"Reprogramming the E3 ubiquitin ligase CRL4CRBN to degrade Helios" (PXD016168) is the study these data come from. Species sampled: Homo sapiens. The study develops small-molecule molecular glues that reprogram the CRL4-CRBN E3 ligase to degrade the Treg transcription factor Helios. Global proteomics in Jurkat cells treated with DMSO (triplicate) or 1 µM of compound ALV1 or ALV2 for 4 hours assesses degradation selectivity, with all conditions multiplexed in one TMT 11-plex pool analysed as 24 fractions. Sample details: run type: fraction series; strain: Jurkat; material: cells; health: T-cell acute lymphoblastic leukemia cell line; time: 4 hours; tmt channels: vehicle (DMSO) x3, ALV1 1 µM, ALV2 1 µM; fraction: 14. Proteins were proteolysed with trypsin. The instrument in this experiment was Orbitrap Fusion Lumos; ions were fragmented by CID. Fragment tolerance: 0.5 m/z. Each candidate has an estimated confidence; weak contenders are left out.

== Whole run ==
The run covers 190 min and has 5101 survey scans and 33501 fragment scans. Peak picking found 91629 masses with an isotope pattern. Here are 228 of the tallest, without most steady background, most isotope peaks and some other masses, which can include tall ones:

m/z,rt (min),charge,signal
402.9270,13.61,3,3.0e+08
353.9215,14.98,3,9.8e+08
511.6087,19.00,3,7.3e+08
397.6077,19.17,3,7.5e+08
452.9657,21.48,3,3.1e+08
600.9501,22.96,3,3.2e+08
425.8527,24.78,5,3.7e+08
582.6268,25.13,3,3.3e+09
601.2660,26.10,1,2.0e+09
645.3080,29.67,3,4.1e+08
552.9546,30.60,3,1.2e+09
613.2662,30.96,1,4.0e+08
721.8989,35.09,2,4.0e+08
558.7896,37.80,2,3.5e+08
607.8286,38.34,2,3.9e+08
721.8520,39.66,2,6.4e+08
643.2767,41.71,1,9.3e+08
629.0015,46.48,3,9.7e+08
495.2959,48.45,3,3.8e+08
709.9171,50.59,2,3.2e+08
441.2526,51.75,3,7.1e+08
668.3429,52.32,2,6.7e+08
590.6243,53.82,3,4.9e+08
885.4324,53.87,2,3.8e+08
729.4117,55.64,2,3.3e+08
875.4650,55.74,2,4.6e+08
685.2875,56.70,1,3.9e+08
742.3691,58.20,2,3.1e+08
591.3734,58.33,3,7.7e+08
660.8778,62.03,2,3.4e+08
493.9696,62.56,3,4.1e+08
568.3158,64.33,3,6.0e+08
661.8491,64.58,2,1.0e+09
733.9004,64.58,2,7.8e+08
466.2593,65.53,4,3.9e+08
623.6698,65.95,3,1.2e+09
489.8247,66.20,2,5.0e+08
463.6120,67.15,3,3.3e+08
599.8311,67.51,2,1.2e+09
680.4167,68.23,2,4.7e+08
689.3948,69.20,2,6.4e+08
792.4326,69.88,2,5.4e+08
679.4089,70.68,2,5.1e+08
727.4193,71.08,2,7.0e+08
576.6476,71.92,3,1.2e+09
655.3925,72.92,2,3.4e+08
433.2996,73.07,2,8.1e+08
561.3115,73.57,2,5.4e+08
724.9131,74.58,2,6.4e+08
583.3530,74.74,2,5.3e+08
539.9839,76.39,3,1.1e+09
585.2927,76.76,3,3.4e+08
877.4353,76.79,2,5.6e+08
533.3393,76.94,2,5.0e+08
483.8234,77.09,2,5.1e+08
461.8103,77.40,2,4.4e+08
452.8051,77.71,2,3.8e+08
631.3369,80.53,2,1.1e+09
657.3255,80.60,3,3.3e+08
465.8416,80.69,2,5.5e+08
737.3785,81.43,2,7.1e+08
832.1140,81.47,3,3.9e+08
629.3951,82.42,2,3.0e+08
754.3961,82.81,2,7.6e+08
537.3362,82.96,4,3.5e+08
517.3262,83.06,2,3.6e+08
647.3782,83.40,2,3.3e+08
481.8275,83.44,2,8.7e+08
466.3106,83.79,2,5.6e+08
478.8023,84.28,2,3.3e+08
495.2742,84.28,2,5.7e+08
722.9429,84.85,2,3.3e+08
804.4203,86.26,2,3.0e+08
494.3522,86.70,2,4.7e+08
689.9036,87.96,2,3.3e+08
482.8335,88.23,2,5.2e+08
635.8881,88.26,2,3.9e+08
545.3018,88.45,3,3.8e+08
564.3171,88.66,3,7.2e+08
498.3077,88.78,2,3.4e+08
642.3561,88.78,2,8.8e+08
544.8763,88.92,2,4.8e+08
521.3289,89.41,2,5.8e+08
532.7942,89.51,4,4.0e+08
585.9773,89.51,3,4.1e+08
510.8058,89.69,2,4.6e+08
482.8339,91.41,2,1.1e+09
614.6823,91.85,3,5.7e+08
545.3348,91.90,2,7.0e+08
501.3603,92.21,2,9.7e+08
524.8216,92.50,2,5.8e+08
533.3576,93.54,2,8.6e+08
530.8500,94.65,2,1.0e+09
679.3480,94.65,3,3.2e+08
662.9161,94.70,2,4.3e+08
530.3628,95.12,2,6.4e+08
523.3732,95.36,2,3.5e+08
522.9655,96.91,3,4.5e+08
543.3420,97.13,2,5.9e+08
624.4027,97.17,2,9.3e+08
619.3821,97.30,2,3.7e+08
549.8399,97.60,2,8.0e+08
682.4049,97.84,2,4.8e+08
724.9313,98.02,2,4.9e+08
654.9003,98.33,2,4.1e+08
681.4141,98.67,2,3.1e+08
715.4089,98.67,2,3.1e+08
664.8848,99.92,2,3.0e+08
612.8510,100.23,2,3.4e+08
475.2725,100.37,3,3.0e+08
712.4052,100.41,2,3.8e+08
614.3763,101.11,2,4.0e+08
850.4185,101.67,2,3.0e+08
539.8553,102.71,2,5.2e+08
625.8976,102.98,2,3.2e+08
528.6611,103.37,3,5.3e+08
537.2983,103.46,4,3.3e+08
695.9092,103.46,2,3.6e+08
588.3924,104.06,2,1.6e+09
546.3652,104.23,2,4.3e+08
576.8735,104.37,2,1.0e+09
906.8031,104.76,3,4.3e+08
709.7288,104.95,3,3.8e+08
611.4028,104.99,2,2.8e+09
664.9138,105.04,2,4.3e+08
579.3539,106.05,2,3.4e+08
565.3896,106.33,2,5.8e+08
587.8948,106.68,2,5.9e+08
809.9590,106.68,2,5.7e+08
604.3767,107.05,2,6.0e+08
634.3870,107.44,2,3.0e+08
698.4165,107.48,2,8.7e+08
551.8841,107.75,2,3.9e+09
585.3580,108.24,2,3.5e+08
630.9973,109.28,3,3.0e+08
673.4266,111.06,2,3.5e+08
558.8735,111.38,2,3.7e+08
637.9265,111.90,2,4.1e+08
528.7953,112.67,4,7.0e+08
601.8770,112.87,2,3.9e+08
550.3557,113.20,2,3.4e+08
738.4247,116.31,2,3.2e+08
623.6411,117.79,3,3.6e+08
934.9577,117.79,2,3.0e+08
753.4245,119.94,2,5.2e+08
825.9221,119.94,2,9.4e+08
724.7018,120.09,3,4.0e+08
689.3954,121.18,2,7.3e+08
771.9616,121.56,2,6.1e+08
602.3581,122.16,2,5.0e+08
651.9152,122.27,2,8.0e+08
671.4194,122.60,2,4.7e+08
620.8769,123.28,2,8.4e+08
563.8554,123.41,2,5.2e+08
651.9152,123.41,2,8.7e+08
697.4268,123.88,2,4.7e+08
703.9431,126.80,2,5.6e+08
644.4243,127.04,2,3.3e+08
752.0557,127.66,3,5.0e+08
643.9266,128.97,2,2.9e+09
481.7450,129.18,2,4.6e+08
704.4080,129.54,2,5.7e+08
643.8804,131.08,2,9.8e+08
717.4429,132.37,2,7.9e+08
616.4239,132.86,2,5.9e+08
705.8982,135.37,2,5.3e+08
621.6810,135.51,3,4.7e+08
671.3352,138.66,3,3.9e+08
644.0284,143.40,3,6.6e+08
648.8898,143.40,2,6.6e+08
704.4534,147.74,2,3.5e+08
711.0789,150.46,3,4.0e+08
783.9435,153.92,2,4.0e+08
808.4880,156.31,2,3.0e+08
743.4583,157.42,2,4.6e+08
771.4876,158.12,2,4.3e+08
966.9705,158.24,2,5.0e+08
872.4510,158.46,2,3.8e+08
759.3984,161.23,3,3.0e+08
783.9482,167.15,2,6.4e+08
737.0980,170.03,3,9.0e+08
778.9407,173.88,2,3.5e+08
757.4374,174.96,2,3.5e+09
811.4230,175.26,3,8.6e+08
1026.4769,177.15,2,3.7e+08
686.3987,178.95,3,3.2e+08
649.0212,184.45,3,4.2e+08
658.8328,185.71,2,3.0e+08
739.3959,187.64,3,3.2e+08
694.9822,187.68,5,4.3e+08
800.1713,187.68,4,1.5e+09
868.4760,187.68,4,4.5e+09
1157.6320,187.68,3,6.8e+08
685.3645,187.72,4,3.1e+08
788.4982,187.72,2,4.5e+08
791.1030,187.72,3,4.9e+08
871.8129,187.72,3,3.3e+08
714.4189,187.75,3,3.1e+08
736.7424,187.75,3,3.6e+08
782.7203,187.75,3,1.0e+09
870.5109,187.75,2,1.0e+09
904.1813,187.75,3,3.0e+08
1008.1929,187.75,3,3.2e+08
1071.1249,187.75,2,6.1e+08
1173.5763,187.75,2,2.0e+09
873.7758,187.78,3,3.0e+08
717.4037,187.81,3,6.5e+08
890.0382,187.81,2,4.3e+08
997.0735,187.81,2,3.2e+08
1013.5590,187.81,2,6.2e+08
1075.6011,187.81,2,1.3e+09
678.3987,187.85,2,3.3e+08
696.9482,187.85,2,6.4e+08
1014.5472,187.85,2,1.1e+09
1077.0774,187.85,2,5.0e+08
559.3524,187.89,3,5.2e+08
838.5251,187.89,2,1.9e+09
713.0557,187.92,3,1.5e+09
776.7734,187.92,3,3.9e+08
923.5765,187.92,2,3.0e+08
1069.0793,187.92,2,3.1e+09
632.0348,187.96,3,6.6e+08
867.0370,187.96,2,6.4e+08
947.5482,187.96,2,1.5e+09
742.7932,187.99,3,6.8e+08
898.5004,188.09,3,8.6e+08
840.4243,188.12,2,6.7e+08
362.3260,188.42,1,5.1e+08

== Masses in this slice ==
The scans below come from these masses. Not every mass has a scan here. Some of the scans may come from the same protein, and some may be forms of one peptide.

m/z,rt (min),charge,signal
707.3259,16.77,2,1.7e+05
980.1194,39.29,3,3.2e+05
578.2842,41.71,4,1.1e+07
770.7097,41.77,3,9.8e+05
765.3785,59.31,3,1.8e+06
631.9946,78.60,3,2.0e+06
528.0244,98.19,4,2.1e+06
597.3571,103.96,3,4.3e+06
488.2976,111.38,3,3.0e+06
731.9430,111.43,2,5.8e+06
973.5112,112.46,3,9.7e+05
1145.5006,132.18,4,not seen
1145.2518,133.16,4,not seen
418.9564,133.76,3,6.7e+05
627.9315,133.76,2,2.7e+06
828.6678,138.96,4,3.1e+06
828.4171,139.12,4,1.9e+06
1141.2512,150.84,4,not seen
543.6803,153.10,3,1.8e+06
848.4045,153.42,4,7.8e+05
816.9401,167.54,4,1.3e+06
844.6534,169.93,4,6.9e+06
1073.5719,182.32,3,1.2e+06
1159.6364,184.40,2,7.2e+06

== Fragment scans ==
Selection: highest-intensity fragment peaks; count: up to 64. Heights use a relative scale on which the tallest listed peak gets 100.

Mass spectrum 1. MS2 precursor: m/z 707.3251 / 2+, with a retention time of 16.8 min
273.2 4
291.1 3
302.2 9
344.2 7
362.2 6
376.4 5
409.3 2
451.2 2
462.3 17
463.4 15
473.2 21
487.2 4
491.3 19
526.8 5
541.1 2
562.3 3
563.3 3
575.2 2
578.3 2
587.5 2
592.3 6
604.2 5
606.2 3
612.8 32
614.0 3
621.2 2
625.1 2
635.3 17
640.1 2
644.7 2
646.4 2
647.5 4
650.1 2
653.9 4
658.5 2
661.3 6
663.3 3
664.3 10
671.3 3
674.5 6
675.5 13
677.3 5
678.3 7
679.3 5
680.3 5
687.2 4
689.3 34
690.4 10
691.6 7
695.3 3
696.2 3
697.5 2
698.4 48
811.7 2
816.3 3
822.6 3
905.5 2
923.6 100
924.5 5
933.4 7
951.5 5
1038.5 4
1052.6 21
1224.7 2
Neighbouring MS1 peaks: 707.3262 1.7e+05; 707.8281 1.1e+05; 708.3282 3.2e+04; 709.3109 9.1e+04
Candidate: (ac)-M(ox)TAEPM(ox)SESK(tmt)
Confidence in the match: very high
Interpreted peaks: 376.4 is y1 +K(tmt) | 463.4 is y2 +S | 592.3 is y3 +E | 923.6 is y6 +PM(ox)S | 462.3 is y6^2 | 1052.6 is y7 +E | 526.8 is y7^2 | 562.3 is y8^2 +A | 612.8 is y9^2 +T | 291.1 is b2 +(ac)-M(ox)T | 362.2 is b3 +A | 491.3 is b4 +E | 951.5 is b8 | 1038.5 is b9 +S | 905.5 is y6-18 | 273.2 is b2-18 | 344.2 is b3-18 | 473.2 is b4-18 | 933.4 is b8-18 | 698.4 is precursor-18^2 | 924.5 is y6 isotope

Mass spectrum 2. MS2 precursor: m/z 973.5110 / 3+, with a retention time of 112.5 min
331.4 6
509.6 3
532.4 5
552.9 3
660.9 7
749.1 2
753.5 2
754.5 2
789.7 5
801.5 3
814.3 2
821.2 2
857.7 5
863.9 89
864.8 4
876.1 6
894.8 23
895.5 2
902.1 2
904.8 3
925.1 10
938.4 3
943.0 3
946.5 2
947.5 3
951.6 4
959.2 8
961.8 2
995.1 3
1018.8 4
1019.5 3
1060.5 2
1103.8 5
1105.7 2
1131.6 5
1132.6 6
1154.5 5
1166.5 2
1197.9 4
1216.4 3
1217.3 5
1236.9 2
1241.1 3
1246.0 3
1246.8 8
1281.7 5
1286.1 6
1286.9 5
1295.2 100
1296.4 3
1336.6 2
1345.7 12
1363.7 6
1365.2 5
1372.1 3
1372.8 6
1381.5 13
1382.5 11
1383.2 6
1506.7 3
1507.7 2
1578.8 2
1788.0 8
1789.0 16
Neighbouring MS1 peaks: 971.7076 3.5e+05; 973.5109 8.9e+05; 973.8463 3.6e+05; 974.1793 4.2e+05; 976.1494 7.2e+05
Candidate: (tmt)-TPPSTSMSIPIAGESESLQEDRK(tmt)
Confidence in the match: very high
Interpreted peaks: 532.4 is y2 +RK(tmt) | 552.9 is y7^2 | 660.9 is y9^2 +SE | 1506.7 is y11 +GE | 789.7 is y12^2 +A | 1788.0 is y14 +PI | 894.8 is y14^2 | 1103.8 is y18^2 | 1154.5 is y19^2 +T | 1197.9 is y20^2 +S | 863.9 is y22^3 +PP | 331.4 is b1 +(tmt)-T | 1131.6 is b9 | 1507.7 is y11 isotope

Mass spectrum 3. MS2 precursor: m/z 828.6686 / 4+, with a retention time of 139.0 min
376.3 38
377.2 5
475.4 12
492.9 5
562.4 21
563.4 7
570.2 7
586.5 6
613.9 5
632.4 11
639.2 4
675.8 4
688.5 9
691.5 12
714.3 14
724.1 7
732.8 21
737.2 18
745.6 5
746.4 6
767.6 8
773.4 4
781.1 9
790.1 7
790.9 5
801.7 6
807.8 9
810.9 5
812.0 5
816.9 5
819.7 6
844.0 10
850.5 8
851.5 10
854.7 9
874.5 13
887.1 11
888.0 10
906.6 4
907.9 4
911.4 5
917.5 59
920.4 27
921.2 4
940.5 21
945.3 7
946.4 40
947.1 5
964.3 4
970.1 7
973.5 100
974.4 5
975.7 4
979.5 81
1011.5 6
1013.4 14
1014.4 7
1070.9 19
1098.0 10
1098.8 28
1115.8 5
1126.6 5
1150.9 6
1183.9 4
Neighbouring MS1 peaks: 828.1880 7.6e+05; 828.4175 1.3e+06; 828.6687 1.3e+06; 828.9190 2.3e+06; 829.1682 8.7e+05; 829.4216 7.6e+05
Candidate: (tmt)-LK(tmt)PHQVDGVQFMWDC(cam)C(cam)C(cam)ESVK(tmt) picked at isotope +1
Confidence in the match: very high
Interpreted peaks: 376.3 is y1 +K(tmt) | 475.4 is y2 +V | 562.4 is y3 +S | 691.5 is y4 +E | 851.5 is y5 +C(cam) | 1011.5 is y6 +C(cam) | 781.1 is b10^2 | 854.7 is b11^2 +F | 920.4 is b12^2 +M | 1013.4 is b13^2 +W | 1070.9 is b14^2 +D | 714.3 is b14^3 | 917.5 is b18^3 | 946.4 is b19^3 +S | 979.5 is b20^3 +V | 377.2 is y1 isotope | 563.4 is y3 isotope

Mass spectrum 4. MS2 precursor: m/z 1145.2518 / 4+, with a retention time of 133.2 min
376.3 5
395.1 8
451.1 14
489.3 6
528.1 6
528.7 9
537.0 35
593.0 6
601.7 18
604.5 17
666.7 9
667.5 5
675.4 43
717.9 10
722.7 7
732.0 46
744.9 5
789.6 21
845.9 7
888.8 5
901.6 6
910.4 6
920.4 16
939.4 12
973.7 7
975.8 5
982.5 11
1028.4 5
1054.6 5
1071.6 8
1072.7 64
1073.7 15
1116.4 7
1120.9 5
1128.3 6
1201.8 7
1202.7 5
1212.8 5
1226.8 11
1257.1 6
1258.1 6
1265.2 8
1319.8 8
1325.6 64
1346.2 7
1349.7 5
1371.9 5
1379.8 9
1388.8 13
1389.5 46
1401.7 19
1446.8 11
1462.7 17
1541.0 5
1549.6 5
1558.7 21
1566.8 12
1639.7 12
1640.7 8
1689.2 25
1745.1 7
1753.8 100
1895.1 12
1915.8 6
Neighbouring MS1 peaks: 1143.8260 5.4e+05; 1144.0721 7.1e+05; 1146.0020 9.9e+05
Candidate: (tmt)-HFSEDNNEM(ox)IPMEC(cam)DSFC(cam)SDQNESEVEPSVNADLK(tmt)
Confidence in the match: high
Lower-ranked matches: (tmt)-HFSEDNNEMIPM(ox)EC(cam)DSFC(cam)SDQNESEVEPSVNADLK(tmt) (very low)
Interpreted peaks (first sequence): 376.3 is y1 +K(tmt) | 489.3 is y2 +L | 604.5 is y3 +D | 675.4 is y4 +A | 789.6 is y5 +N | 888.8 is y6 +V | 975.8 is y7 +S | 1072.7 is y8 +P | 537.0 is y8^2 | 1201.8 is y9 +E | 1558.7 is y25^2 | 1349.7 is b9 | 1462.7 is b10 +I | 732.0 is b10^2 | 845.9 is b12^2 +PM | 910.4 is b13^2 +E | 1346.2 is b20^2 | 1639.7 is b25^2 | 1895.1 is b30^2 | 1054.6 is y8-18 | 1915.8 is y31-18^2 | 601.7 is y9^2 or b8^2 | 1689.2 is b26^2 or y27^2

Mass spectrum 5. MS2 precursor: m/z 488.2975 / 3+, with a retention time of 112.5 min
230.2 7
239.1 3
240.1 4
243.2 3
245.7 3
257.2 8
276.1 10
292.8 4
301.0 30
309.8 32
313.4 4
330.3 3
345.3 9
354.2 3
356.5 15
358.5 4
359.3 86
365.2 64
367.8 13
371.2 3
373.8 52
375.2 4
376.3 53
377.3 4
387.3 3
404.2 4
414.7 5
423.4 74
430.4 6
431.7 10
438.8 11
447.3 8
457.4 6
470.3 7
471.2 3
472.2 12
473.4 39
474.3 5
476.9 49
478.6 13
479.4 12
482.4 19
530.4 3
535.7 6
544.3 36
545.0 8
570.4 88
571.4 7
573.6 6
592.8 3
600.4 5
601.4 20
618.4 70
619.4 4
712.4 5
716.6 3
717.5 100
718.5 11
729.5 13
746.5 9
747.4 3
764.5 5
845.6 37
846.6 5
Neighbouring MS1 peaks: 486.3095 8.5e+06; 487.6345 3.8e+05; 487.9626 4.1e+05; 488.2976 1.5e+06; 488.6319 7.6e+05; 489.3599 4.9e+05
Candidate: (tmt)-INLFQQNK(tmt)
Confidence in the match: very high
Interpreted peaks: 376.3 is y1 +K(tmt) | 245.7 is y2^2 +N | 618.4 is y3 +Q | 309.8 is y3^2 | 746.5 is y4 +Q | 373.8 is y4^2 | 447.3 is y5^2 +F | 457.4 is b2 +(tmt)-IN | 570.4 is b3 +L | 717.5 is b4 +F | 359.3 is b4^2 | 845.6 is b5 +Q | 423.4 is b5^2 | 544.3 is b7^2 +QN | 473.4 is y2-17 | 600.4 is y3-18 | 601.4 is y3-17 | 729.5 is y4-17 | 482.4 is precursor-18^3 | 377.3 is y1 isotope | 474.3 is y2-17 isotope | 571.4 is b3 isotope | 619.4 is y3 isotope | 718.5 is b4 isotope | 747.4 is y4 isotope | 846.6 is b5 isotope

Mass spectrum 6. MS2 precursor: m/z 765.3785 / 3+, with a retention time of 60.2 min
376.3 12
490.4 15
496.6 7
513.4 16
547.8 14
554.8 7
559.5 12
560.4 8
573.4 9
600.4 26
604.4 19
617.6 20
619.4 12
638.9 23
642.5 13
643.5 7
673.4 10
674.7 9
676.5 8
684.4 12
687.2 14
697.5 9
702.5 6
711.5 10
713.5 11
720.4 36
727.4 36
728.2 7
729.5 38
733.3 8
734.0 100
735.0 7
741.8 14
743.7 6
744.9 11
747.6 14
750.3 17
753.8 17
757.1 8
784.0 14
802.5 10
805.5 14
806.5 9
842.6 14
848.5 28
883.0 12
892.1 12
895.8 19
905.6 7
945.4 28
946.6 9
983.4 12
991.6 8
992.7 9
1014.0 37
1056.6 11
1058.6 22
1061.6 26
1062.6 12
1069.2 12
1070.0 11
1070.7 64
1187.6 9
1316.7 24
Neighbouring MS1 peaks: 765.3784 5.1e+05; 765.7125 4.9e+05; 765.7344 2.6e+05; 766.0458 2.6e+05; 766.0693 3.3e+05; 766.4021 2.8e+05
Candidate: (tmt)-MVVNEGSDGGQSVYHVHLH
Confidence in the match: very high
Interpreted peaks: 642.5 is y5 | 805.5 is y6 +Y | 991.6 is y8 +SV | 496.6 is y8^2 | 617.6 is y11^2 +GGQ | 674.7 is y12^2 +D | 559.5 is b3 +(tmt)-MVV | 673.4 is b4 +N | 802.5 is b5 +E | 895.8 is b15^2 | 945.4 is b16^2 +V | 806.5 is y6 isotope

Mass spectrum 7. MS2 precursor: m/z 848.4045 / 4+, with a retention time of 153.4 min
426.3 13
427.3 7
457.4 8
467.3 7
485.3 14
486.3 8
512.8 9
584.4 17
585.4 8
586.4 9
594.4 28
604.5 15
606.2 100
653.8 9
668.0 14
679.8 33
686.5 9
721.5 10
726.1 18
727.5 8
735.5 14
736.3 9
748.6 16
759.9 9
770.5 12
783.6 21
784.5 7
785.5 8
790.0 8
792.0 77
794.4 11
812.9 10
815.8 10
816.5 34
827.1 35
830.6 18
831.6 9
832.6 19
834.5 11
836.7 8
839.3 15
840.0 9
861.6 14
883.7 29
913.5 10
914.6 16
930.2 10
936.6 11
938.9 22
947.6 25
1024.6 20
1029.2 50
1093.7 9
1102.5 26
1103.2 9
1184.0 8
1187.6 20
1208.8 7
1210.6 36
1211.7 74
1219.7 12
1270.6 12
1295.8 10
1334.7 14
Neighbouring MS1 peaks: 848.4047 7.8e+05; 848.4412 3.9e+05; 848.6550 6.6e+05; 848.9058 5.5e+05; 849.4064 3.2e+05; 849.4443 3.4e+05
Candidate: (tmt)-LSSSPC(cam)YYFYQAEDGQHM(ox)FLHPVNVR
Confidence in the match: high
Interpreted peaks: 584.4 is y5 | 721.5 is y6 +H | 834.5 is y7 +L | 726.1 is y12^2 | 783.6 is y13^2 +D | 883.7 is y15^2 +AE | 947.6 is y16^2 +Q | 1029.2 is y17^2 +Y | 686.5 is y17^3 | 1102.5 is y18^2 +F | 1184.0 is y19^2 +Y | 790.0 is y19^3 | 930.2 is y22^3 +PC(cam)Y | 604.5 is b4 | 861.6 is b6 +PC(cam) | 1024.6 is b7 +Y | 1187.6 is b8 +Y | 1334.7 is b9 +F | 913.5 is b13^2 | 936.6 is b21^3 | 816.5 is y7-18 | 586.4 is b4-18 | 585.4 is y5 isotope

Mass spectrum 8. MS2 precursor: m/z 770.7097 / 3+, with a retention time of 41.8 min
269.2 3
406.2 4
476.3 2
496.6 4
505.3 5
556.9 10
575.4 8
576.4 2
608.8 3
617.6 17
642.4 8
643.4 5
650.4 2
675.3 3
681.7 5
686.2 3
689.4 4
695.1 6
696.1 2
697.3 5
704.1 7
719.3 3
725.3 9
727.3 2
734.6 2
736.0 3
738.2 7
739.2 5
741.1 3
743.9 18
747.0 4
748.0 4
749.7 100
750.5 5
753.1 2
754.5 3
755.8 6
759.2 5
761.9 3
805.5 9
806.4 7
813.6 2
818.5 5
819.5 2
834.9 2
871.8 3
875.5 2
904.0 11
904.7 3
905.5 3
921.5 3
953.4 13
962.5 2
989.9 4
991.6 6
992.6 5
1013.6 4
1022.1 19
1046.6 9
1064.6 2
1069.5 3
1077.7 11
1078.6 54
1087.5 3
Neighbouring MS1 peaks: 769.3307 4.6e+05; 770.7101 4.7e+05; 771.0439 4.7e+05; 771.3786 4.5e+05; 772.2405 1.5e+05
Relative to scan 6, this peptide measures about 15.99 Da heavier. The peaks in common include scan 6's y5, y6, y8 and y11^2. Shifted by that mass, divided by the ion's charge: scan 6's b3 to 575.4, b4 to 689.4, b5 to 818.5, b16^2 to 953.4.
Candidate: (tmt)-M(ox)VVNEGSDGGQSVYHVHLH
Confidence in the match: very high
Interpreted peaks: 269.2 is y2 +LH | 406.2 is y3 +H | 505.3 is y4 +V | 642.4 is y5 +H | 805.5 is y6 +Y | 904.7 is y7 +V | 991.6 is y8 +S | 617.6 is y11^2 +GGQ | 747.0 is y14^2 +GSD | 476.3 is b2 +(tmt)-M(ox)V | 575.4 is b3 +V | 689.4 is b4 +N | 818.5 is b5 +E | 875.5 is b6 +G | 962.5 is b7 +S | 1077.7 is b8 +D | 834.9 is b14^2 | 953.4 is b16^2 +HV | 576.4 is b3 isotope | 819.5 is b5 isotope

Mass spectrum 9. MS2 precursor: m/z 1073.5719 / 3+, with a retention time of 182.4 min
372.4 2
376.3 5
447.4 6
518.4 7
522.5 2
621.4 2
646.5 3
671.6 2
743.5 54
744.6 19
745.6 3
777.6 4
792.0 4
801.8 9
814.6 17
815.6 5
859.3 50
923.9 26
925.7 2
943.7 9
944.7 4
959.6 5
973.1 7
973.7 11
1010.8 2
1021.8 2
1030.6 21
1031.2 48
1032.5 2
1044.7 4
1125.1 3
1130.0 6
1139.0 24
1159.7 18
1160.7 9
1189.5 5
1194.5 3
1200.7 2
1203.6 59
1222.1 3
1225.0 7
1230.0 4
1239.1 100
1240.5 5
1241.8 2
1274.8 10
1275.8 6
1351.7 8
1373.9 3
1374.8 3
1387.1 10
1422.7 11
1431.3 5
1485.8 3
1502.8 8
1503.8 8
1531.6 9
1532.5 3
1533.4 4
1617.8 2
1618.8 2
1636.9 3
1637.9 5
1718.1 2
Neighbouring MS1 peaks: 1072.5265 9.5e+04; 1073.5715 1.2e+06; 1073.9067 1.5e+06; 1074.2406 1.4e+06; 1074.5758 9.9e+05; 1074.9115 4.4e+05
Candidate: (tmt)-EYVRPGLPVTFIDEVDSEEAPQAAK(tmt)
Confidence in the match: very high
Interpreted peaks: 376.3 is y1 +K(tmt) | 447.4 is y2 +A | 518.4 is y3 +A | 646.5 is y4 +Q | 743.5 is y5 +P | 372.4 is y5^2 | 814.6 is y6 +A | 943.7 is y7 +E | 1159.7 is y9 +SE | 1274.8 is y10 +D | 1373.9 is y11 +V | 1502.8 is y12 +E | 1617.8 is y13 +D | 522.5 is b2 +(tmt)-EY | 621.4 is b3 +V | 777.6 is b4 +R | 1044.7 is b7 +PGL | 671.6 is b10^2 +PVT | 801.8 is b12^2 +FI | 859.3 is b13^2 +D | 923.9 is b14^2 +E | 973.1 is b15^2 +V | 1139.0 is b18^2 +DSE | 1203.6 is b19^2 +E | 1239.1 is b20^2 +A | 1351.7 is b22^2 +PQ | 1387.1 is b23^2 +A | 1422.7 is b24^2 +A | 1485.8 is y12-17 | 1030.6 is b16^2 or y17-18^2 | 744.6 is y5 isotope | 815.6 is y6 isotope | 944.7 is y7 isotope | 1160.7 is y9 isotope | 1275.8 is y10 isotope | 1374.8 is y11 isotope | 1503.8 is y12 isotope | 1618.8 is y13 isotope

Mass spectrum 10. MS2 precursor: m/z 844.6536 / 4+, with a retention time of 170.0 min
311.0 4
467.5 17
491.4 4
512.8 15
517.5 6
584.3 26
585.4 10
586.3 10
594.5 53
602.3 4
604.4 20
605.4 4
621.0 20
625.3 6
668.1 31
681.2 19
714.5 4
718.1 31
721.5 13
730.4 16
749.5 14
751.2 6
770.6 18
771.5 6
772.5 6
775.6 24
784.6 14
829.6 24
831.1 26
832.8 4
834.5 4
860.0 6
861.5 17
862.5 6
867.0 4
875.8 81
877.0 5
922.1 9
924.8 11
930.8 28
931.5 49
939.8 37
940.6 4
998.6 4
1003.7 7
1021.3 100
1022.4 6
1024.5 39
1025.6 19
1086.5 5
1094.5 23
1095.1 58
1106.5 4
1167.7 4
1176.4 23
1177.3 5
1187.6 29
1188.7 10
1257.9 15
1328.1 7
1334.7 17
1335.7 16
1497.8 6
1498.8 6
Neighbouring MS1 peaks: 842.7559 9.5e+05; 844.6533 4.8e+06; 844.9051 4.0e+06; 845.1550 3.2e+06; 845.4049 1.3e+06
Candidate: (tmt)-LSSSPC(cam)YYFYQAEDGQHMFLHPVNVR picked at isotope +1
Confidence in the match: moderate
Lower-ranked matches: (tmt)-LSSSPC(cam)YYFYQ(deam)AEDGQHMFLHPVNVR (very low); (tmt)-LSSSPC(cam)YYFYQAEDGQ(deam)HMFLHPVNVR (very low)
Interpreted peaks (first sequence): 584.3 is y5 | 721.5 is y6 +H | 834.5 is y7 +L | 491.4 is y8^2 +F | 625.3 is y10^2 +HM | 718.1 is y12^2 +GQ | 775.6 is y13^2 +D | 875.8 is y15^2 +AE | 939.8 is y16^2 +Q | 1021.3 is y17^2 +Y | 681.2 is y17^3 | 1094.5 is y18^2 +F | 730.4 is y18^3 | 1176.4 is y19^2 +Y | 784.6 is y19^3 | 1257.9 is y20^2 +Y | 924.8 is y22^3 +PC(cam) | 604.4 is b4 | 861.5 is b6 +PC(cam) | 1024.5 is b7 +Y | 512.8 is b7^2 | 1187.6 is b8 +Y | 594.5 is b8^2 | 1334.7 is b9 +F | 668.1 is b9^2 | 1497.8 is b10 +Y | 749.5 is b10^2 | 931.5 is b21^3 | 831.1 is y14-18^2 | 586.3 is b4-18 | 585.4 is y5 isotope | 605.4 is b4 isotope | 862.5 is b6 isotope | 1025.6 is b7 isotope | 1188.7 is b8 isotope | 1335.7 is b9 isotope | 1498.8 is b10 isotope

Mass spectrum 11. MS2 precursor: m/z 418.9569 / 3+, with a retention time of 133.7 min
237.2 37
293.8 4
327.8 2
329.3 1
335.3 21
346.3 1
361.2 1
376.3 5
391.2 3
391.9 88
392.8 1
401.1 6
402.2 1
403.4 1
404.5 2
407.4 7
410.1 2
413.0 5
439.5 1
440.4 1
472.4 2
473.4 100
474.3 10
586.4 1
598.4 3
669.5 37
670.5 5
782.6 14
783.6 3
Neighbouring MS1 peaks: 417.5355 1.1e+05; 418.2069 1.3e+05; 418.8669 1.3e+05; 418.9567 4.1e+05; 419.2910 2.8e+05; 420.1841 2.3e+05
Candidate: (tmt)-GVLVALPK(tmt)
Confidence in the match: high
Lower-ranked matches: (tmt)-VQVILPK(tmt) (very low)
Interpreted peaks (first sequence): 376.3 is y1 +K(tmt) | 473.4 is y2 +P | 237.2 is y2^2 | 293.8 is y3^2 +L | 598.4 is b4 | 669.5 is b5 +A | 335.3 is b5^2 | 782.6 is b6 +L | 391.9 is b6^2 | 413.0 is precursor-18^3 | 474.3 is y2 isotope | 670.5 is b5 isotope | 783.6 is b6 isotope

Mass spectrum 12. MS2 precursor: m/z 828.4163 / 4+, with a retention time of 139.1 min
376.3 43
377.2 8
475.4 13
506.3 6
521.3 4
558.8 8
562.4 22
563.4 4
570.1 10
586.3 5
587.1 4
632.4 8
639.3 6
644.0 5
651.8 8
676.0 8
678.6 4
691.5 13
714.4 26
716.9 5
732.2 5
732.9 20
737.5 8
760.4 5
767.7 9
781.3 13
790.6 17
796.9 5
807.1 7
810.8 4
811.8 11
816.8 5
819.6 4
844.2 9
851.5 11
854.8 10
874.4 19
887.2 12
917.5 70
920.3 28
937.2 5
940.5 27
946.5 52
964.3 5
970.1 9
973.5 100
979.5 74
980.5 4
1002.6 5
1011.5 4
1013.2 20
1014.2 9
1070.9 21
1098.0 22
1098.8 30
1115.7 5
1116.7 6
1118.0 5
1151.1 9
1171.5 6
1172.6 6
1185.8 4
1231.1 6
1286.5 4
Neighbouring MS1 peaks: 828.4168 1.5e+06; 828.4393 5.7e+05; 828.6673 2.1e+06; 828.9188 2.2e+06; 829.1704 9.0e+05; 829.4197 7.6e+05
Candidate: (tmt)-LK(tmt)PHQVDGVQFMWDC(cam)C(cam)C(cam)ESVK(tmt)
Confidence in the match: very high
Interpreted peaks: 376.3 is y1 +K(tmt) | 475.4 is y2 +V | 562.4 is y3 +S | 691.5 is y4 +E | 851.5 is y5 +C(cam) | 1011.5 is y6 +C(cam) | 506.3 is y6^2 | 1171.5 is y7 +C(cam) | 586.3 is y7^2 | 1286.5 is y8 +D | 781.3 is b10^2 | 854.8 is b11^2 +F | 570.1 is b11^3 | 920.3 is b12^2 +M | 1013.2 is b13^2 +W | 1070.9 is b14^2 +D | 714.4 is b14^3 | 1151.1 is b15^2 +C(cam) | 767.7 is b15^3 | 874.4 is b17^3 +C(cam)C(cam) | 917.5 is b18^3 +E | 946.5 is b19^3 +S | 979.5 is b20^3 +V | 377.2 is y1 isotope | 563.4 is y3 isotope

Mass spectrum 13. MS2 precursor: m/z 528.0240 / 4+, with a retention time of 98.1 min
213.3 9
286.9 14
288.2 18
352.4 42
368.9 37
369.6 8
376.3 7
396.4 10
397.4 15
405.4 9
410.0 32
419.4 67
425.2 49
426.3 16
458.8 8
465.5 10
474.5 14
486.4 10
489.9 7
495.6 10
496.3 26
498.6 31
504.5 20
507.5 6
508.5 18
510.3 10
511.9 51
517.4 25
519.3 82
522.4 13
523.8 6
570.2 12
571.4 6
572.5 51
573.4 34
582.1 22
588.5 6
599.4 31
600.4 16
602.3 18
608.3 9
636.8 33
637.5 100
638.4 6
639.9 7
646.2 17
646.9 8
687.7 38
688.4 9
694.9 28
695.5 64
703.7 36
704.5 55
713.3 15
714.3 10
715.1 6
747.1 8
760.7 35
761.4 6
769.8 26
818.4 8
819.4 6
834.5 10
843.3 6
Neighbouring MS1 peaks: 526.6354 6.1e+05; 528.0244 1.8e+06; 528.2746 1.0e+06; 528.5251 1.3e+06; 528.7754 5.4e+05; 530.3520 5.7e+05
Candidate: (tmt)-GAAGLHTPVEEDMFHLR
Confidence in the match: very high
Interpreted peaks: 288.2 is y2 +LR | 425.2 is y3 +H | 213.3 is y3^2 | 572.5 is y4 +F | 286.9 is y4^2 | 352.4 is y5^2 +M | 818.4 is y6 +D | 410.0 is y6^2 | 474.5 is y7^2 +E | 588.5 is y9^2 +VE | 636.8 is y10^2 +P | 687.7 is y11^2 +T | 504.5 is y12^3 +H | 486.4 is b4 | 599.4 is b5 +L | 368.9 is b6^2 +H | 419.4 is b7^2 +T | 517.4 is b9^2 +PV | 582.1 is b10^2 +E | 769.8 is b13^2 +EDM | 843.3 is b14^2 +F | 508.5 is b9-18^2 | 703.7 is b12^2 or y5 | 523.8 is precursor-18^4 | 426.3 is y3 isotope | 600.4 is b5 isotope

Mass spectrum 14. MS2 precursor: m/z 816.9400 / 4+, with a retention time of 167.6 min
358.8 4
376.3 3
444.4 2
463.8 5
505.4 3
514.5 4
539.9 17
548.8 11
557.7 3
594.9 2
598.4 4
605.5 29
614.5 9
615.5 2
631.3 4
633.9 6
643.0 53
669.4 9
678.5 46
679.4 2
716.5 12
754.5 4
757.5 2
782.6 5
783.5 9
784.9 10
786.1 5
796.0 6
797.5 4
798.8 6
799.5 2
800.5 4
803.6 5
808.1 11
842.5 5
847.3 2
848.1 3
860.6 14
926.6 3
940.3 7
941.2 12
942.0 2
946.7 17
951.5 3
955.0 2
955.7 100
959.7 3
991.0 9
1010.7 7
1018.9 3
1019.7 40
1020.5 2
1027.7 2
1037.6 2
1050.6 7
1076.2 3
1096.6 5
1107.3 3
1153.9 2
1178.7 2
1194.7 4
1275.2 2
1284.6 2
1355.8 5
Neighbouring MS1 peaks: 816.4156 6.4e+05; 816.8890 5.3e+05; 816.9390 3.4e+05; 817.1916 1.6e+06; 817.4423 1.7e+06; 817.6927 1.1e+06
Candidate: (tmt)-PSALAQETSLGAPEPLSGEQLVGSPQDK(tmt)
Confidence in the match: very high
Interpreted peaks: 376.3 is y1 +K(tmt) | 716.5 is y4 +PQD | 803.6 is y5 +S | 860.6 is y6 +G | 955.7 is y16^2 | 991.0 is y17^2 +A | 1019.7 is y18^2 +G | 1076.2 is y19^2 +L | 598.4 is b4 | 669.4 is b5 +A | 797.5 is b6 +Q | 926.6 is b7 +E | 1027.7 is b8 +T | 614.5 is b10^2 +SL | 1284.6 is b11 +G | 643.0 is b11^2 | 1355.8 is b12 +A | 678.5 is b12^2 | 940.3 is b17^2 | 1153.9 is b21^2 | 946.7 is y16-18^2 | 1096.6 is b9-18

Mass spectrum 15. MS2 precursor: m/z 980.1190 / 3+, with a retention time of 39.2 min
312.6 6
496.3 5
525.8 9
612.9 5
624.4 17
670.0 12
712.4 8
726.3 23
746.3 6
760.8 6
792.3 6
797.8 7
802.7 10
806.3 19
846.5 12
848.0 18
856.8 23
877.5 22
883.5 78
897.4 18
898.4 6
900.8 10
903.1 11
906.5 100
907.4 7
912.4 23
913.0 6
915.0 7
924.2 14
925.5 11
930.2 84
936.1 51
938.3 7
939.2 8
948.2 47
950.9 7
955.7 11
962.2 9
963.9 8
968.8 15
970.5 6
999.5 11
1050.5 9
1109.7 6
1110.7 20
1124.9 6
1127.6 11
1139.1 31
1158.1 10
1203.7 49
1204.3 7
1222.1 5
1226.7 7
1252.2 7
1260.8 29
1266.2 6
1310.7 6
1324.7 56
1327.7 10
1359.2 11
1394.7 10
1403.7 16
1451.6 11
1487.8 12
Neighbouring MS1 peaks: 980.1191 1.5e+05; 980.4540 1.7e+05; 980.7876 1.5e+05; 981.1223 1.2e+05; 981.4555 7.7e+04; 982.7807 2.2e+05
Candidate: (tmt)-EHQPDVDSSNIC(cam)TVQTHVENQSAN
Confidence in the match: very high
Interpreted peaks: 999.5 is y9 | 1127.6 is y10 +Q | 1226.7 is y11 +V | 1327.7 is y12 +T | 1487.8 is y13 +C(cam) | 1158.1 is y21^2 | 1222.1 is y22^2 +Q | 496.3 is b2 +(tmt)-EH | 624.4 is b3 +Q | 312.6 is b3^2 | 1050.5 is b7 | 525.8 is b7^2 | 612.9 is b9^2 +SS | 670.0 is b10^2 +N | 1451.6 is b11 +I | 726.3 is b11^2 | 806.3 is b12^2 +C(cam) | 856.8 is b13^2 +T | 906.5 is b14^2 +V | 970.5 is b15^2 +Q | 1139.1 is b18^2 +THV | 1203.7 is b19^2 +E | 1260.8 is b20^2 +N | 1324.7 is b21^2 +Q | 883.5 is b21^3 | 1403.7 is b23^2 +SA | 848.0 is b13-18^2 | 897.4 is b14-18^2 | 1359.2 is b22-18^2 | 1394.7 is b23-18^2 | 936.1 is b23^3 or y17-18^2

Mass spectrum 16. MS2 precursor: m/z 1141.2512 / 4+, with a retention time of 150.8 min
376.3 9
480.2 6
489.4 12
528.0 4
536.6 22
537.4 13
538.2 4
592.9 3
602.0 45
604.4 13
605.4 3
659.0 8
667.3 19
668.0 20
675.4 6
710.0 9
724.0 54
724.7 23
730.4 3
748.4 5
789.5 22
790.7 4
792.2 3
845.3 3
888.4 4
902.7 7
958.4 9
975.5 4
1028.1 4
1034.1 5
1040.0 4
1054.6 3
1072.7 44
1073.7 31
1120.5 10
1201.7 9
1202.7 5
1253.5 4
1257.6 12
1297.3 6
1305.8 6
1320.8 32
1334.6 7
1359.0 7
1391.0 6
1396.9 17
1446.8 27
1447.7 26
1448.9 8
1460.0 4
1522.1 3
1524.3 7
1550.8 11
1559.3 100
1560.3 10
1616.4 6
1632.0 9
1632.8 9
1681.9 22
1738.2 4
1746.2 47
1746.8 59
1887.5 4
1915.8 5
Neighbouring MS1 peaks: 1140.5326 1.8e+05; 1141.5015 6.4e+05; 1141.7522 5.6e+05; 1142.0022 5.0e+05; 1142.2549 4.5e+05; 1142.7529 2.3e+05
Relative to scan 4, the neutral mass is about 16.00 Da lighter. The peaks in common include that scan's y1, y2, y3, y4, y5, y7, y8 and y9. Moved by the same mass, divided by the ion's charge: scan 4's b10 to 1446.8, b10^2 to 724.0, b13^2 to 902.7, b25^2 to 1632.0, b30^2 to 1887.5.
Candidate: (tmt)-HFSEDNNEMIPMEC(cam)DSFC(cam)SDQNESEVEPSVNADLK(tmt)
Confidence in the match: very high
Interpreted peaks: 376.3 is y1 +K(tmt) | 489.4 is y2 +L | 604.4 is y3 +D | 675.4 is y4 +A | 789.5 is y5 +N | 975.5 is y7 +SV | 1072.7 is y8 +P | 1201.7 is y9 +E | 730.4 is b4 | 845.3 is b5 +D | 602.0 is b8^2 +NNE | 667.3 is b9^2 +M | 1446.8 is b10 +I | 724.0 is b10^2 | 902.7 is b13^2 +PME | 1040.0 is b15^2 +C(cam)D | 1632.0 is b25^2 | 1746.2 is b27^2 +VE | 1887.5 is b30^2 +PSV | 1054.6 is y8-18 | 605.4 is y3 isotope | 1073.7 is y8 isotope | 1447.7 is b10 isotope

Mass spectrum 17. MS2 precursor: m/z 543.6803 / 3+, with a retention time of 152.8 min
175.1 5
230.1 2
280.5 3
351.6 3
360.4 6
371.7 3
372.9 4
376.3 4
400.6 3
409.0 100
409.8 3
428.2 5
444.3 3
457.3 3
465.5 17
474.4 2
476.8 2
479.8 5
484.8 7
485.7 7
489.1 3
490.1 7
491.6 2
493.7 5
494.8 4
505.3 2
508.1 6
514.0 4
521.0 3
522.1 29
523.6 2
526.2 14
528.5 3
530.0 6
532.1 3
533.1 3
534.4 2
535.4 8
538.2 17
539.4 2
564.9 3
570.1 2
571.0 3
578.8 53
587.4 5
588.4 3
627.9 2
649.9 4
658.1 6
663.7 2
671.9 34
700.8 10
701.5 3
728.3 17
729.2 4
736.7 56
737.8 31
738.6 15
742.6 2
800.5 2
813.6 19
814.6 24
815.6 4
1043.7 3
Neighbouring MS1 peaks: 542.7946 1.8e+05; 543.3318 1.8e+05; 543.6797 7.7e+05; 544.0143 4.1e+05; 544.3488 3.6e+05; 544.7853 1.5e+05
Candidate: (tmt)-K(tmt)NDLIIWIR
Confidence in the match: very high
Interpreted peaks: 175.1 is y1 +R | 474.4 is y3 +WI | 700.8 is y5 +II | 813.6 is y6 +L | 701.5 is b2 +(tmt)-K(tmt)N | 409.0 is b3^2 +D | 465.5 is b4^2 +L | 578.8 is b6^2 +II | 671.9 is b7^2 +W | 728.3 is b8^2 +I | 522.1 is b5^2 or y8^2

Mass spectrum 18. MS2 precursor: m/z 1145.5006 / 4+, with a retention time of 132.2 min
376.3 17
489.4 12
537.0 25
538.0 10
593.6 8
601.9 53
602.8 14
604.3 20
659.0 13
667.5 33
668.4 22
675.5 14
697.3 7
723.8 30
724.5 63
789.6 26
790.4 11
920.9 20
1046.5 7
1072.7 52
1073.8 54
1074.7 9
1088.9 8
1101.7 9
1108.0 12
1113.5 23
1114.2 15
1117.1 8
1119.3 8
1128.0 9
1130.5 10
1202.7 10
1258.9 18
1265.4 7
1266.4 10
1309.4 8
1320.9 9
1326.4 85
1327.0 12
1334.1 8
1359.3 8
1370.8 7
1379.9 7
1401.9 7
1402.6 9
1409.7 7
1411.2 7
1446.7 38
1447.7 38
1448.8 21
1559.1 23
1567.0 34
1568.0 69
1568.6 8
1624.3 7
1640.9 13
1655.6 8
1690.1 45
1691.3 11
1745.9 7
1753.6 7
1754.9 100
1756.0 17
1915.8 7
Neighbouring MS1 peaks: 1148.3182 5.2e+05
Candidate: (tmt)-HFSEDNNEMIPM(ox)EC(cam)DSFC(cam)SDQNESEVEPSVNADLK(tmt) picked at isotope +1
Confidence in the match: high
Interpreted peaks: 376.3 is y1 +K(tmt) | 489.4 is y2 +L | 604.3 is y3 +D | 675.5 is y4 +A | 789.6 is y5 +N | 1072.7 is y8 +PSV | 537.0 is y8^2 | 1567.0 is y25^2 | 1073.8 is b7 | 1202.7 is b8 +E | 601.9 is b8^2 | 667.5 is b9^2 +M | 1446.7 is b10 +I | 723.8 is b10^2 | 1915.8 is y31-18^2 | 790.4 is y5 isotope | 1074.7 is b7 isotope | 1447.7 is b10 isotope

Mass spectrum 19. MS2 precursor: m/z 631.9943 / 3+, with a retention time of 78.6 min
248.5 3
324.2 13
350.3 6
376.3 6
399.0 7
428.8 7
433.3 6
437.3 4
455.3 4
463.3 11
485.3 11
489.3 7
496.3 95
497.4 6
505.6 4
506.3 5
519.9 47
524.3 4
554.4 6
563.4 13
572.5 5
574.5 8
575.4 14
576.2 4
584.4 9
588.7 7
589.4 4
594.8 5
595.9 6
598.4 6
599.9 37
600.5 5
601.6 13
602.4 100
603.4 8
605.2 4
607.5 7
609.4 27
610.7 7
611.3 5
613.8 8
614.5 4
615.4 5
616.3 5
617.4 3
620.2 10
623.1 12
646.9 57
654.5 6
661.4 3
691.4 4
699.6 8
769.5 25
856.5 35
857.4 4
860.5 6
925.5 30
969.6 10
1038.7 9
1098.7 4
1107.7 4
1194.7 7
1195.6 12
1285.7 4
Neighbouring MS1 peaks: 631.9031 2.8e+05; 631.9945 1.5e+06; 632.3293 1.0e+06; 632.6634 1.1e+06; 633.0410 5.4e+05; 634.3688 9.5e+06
Candidate: (tmt)-DGSLPPELSC(cam)IPSHR
Confidence in the match: very high
Interpreted peaks: 496.3 is y4 | 609.4 is y5 +I | 769.5 is y6 +C(cam) | 856.5 is y7 +S | 428.8 is y7^2 | 969.6 is y8 +L | 485.3 is y8^2 | 324.2 is y8^3 | 1098.7 is y9 +E | 1195.6 is y10 +P | 598.4 is y10^2 | 646.9 is y11^2 +P | 489.3 is b3 +(tmt)-DGS | 602.4 is b4 +L | 699.6 is b5 +P | 925.5 is b7 +PE | 463.3 is b7^2 | 1038.7 is b8 +L | 519.9 is b8^2 | 563.4 is b9^2 +S | 1285.7 is b10 +C(cam) | 860.5 is b14^2 | 589.4 is y10-18^2 | 584.4 is b4-18 | 1107.7 is b9-18 | 554.4 is b9-18^2 | 497.4 is y4 isotope | 603.4 is b4 isotope | 857.4 is y7 isotope

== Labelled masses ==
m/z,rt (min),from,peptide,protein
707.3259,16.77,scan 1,(ac)-M(ox)TAEPM(ox)SESK(tmt),ATRX
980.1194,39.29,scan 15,(tmt)-EHQPDVDSSNIC(cam)TVQTHVENQSAN,SCAF11
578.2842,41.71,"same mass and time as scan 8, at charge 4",(tmt)-M(ox)VVNEGSDGGQSVYHVHLH,HINT1
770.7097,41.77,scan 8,(tmt)-M(ox)VVNEGSDGGQSVYHVHLH,HINT1
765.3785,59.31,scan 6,(tmt)-MVVNEGSDGGQSVYHVHLH,HINT1
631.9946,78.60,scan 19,(tmt)-DGSLPPELSC(cam)IPSHR,FKBP15
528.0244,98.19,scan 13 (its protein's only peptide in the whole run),(tmt)-GAAGLHTPVEEDMFHLR,NPHP4 (rests on one peptide)
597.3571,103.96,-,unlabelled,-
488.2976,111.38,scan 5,(tmt)-INLFQQNK(tmt),ERCC6L
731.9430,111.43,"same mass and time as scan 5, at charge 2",(tmt)-INLFQQNK(tmt),ERCC6L
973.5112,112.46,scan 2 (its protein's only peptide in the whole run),(tmt)-TPPSTSMSIPIAGESESLQEDRK(tmt),EEIG2 (rests on one peptide)
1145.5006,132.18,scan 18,(tmt)-HFSEDNNEMIPM(ox)EC(cam)DSFC(cam)SDQNESEVEPSVNADLK(tmt) picked at isotope +1,SCAF11
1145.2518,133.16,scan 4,(tmt)-HFSEDNNEM(ox)IPMEC(cam)DSFC(cam)SDQNESEVEPSVNADLK(tmt) (site uncertain),SCAF11
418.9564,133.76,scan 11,(tmt)-GVLVALPK(tmt),RNF10
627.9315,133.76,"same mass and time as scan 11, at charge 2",(tmt)-GVLVALPK(tmt),RNF10
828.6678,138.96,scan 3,(tmt)-LK(tmt)PHQVDGVQFMWDC(cam)C(cam)C(cam)ESVK(tmt) picked at isotope +1,ATRX
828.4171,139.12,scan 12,(tmt)-LK(tmt)PHQVDGVQFMWDC(cam)C(cam)C(cam)ESVK(tmt),ATRX
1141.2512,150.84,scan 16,(tmt)-HFSEDNNEMIPMEC(cam)DSFC(cam)SDQNESEVEPSVNADLK(tmt),SCAF11
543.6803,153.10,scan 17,(tmt)-K(tmt)NDLIIWIR,ERCC6L
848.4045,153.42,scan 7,(tmt)-LSSSPC(cam)YYFYQAEDGQHM(ox)FLHPVNVR,RNF10
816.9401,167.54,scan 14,(tmt)-PSALAQETSLGAPEPLSGEQLVGSPQDK(tmt),ERCC6L
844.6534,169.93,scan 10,(tmt)-LSSSPC(cam)YYFYQAEDGQHMFLHPVNVR picked at isotope +1 (uncertain),RNF10
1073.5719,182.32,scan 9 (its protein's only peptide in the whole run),(tmt)-EYVRPGLPVTFIDEVDSEEAPQAAK(tmt),TPRN (rests on one peptide)
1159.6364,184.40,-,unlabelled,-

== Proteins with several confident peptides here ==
- Scans 1, 3 and 12: 2 peptides of Transcriptional regulator ATRX (ATRX, P46100). These scans cover residues 1-10 and 1560-1580 of its 2492 residues.
- Scans 4, 15, 16 and 18: 2 peptides of Protein SCAF11 (SCAF11, Q99590). These scans cover residues 422-445 and 708-742 of its 1463 residues.
- Scans 5, 14 and 17: 3 peptides of DNA excision repair protein ERCC-6-like (ERCC6L, Q2NKX8). These scans cover residues 364-372, 520-527 and 1165-1192 of its 1250 residues.
- Scans 7, 10 and 11: 2 peptides of E3 ubiquitin-protein ligase RNF10 (RNF10, Q8N5U6). These scans cover residues 302-309 and 500-525 of its 811 residues.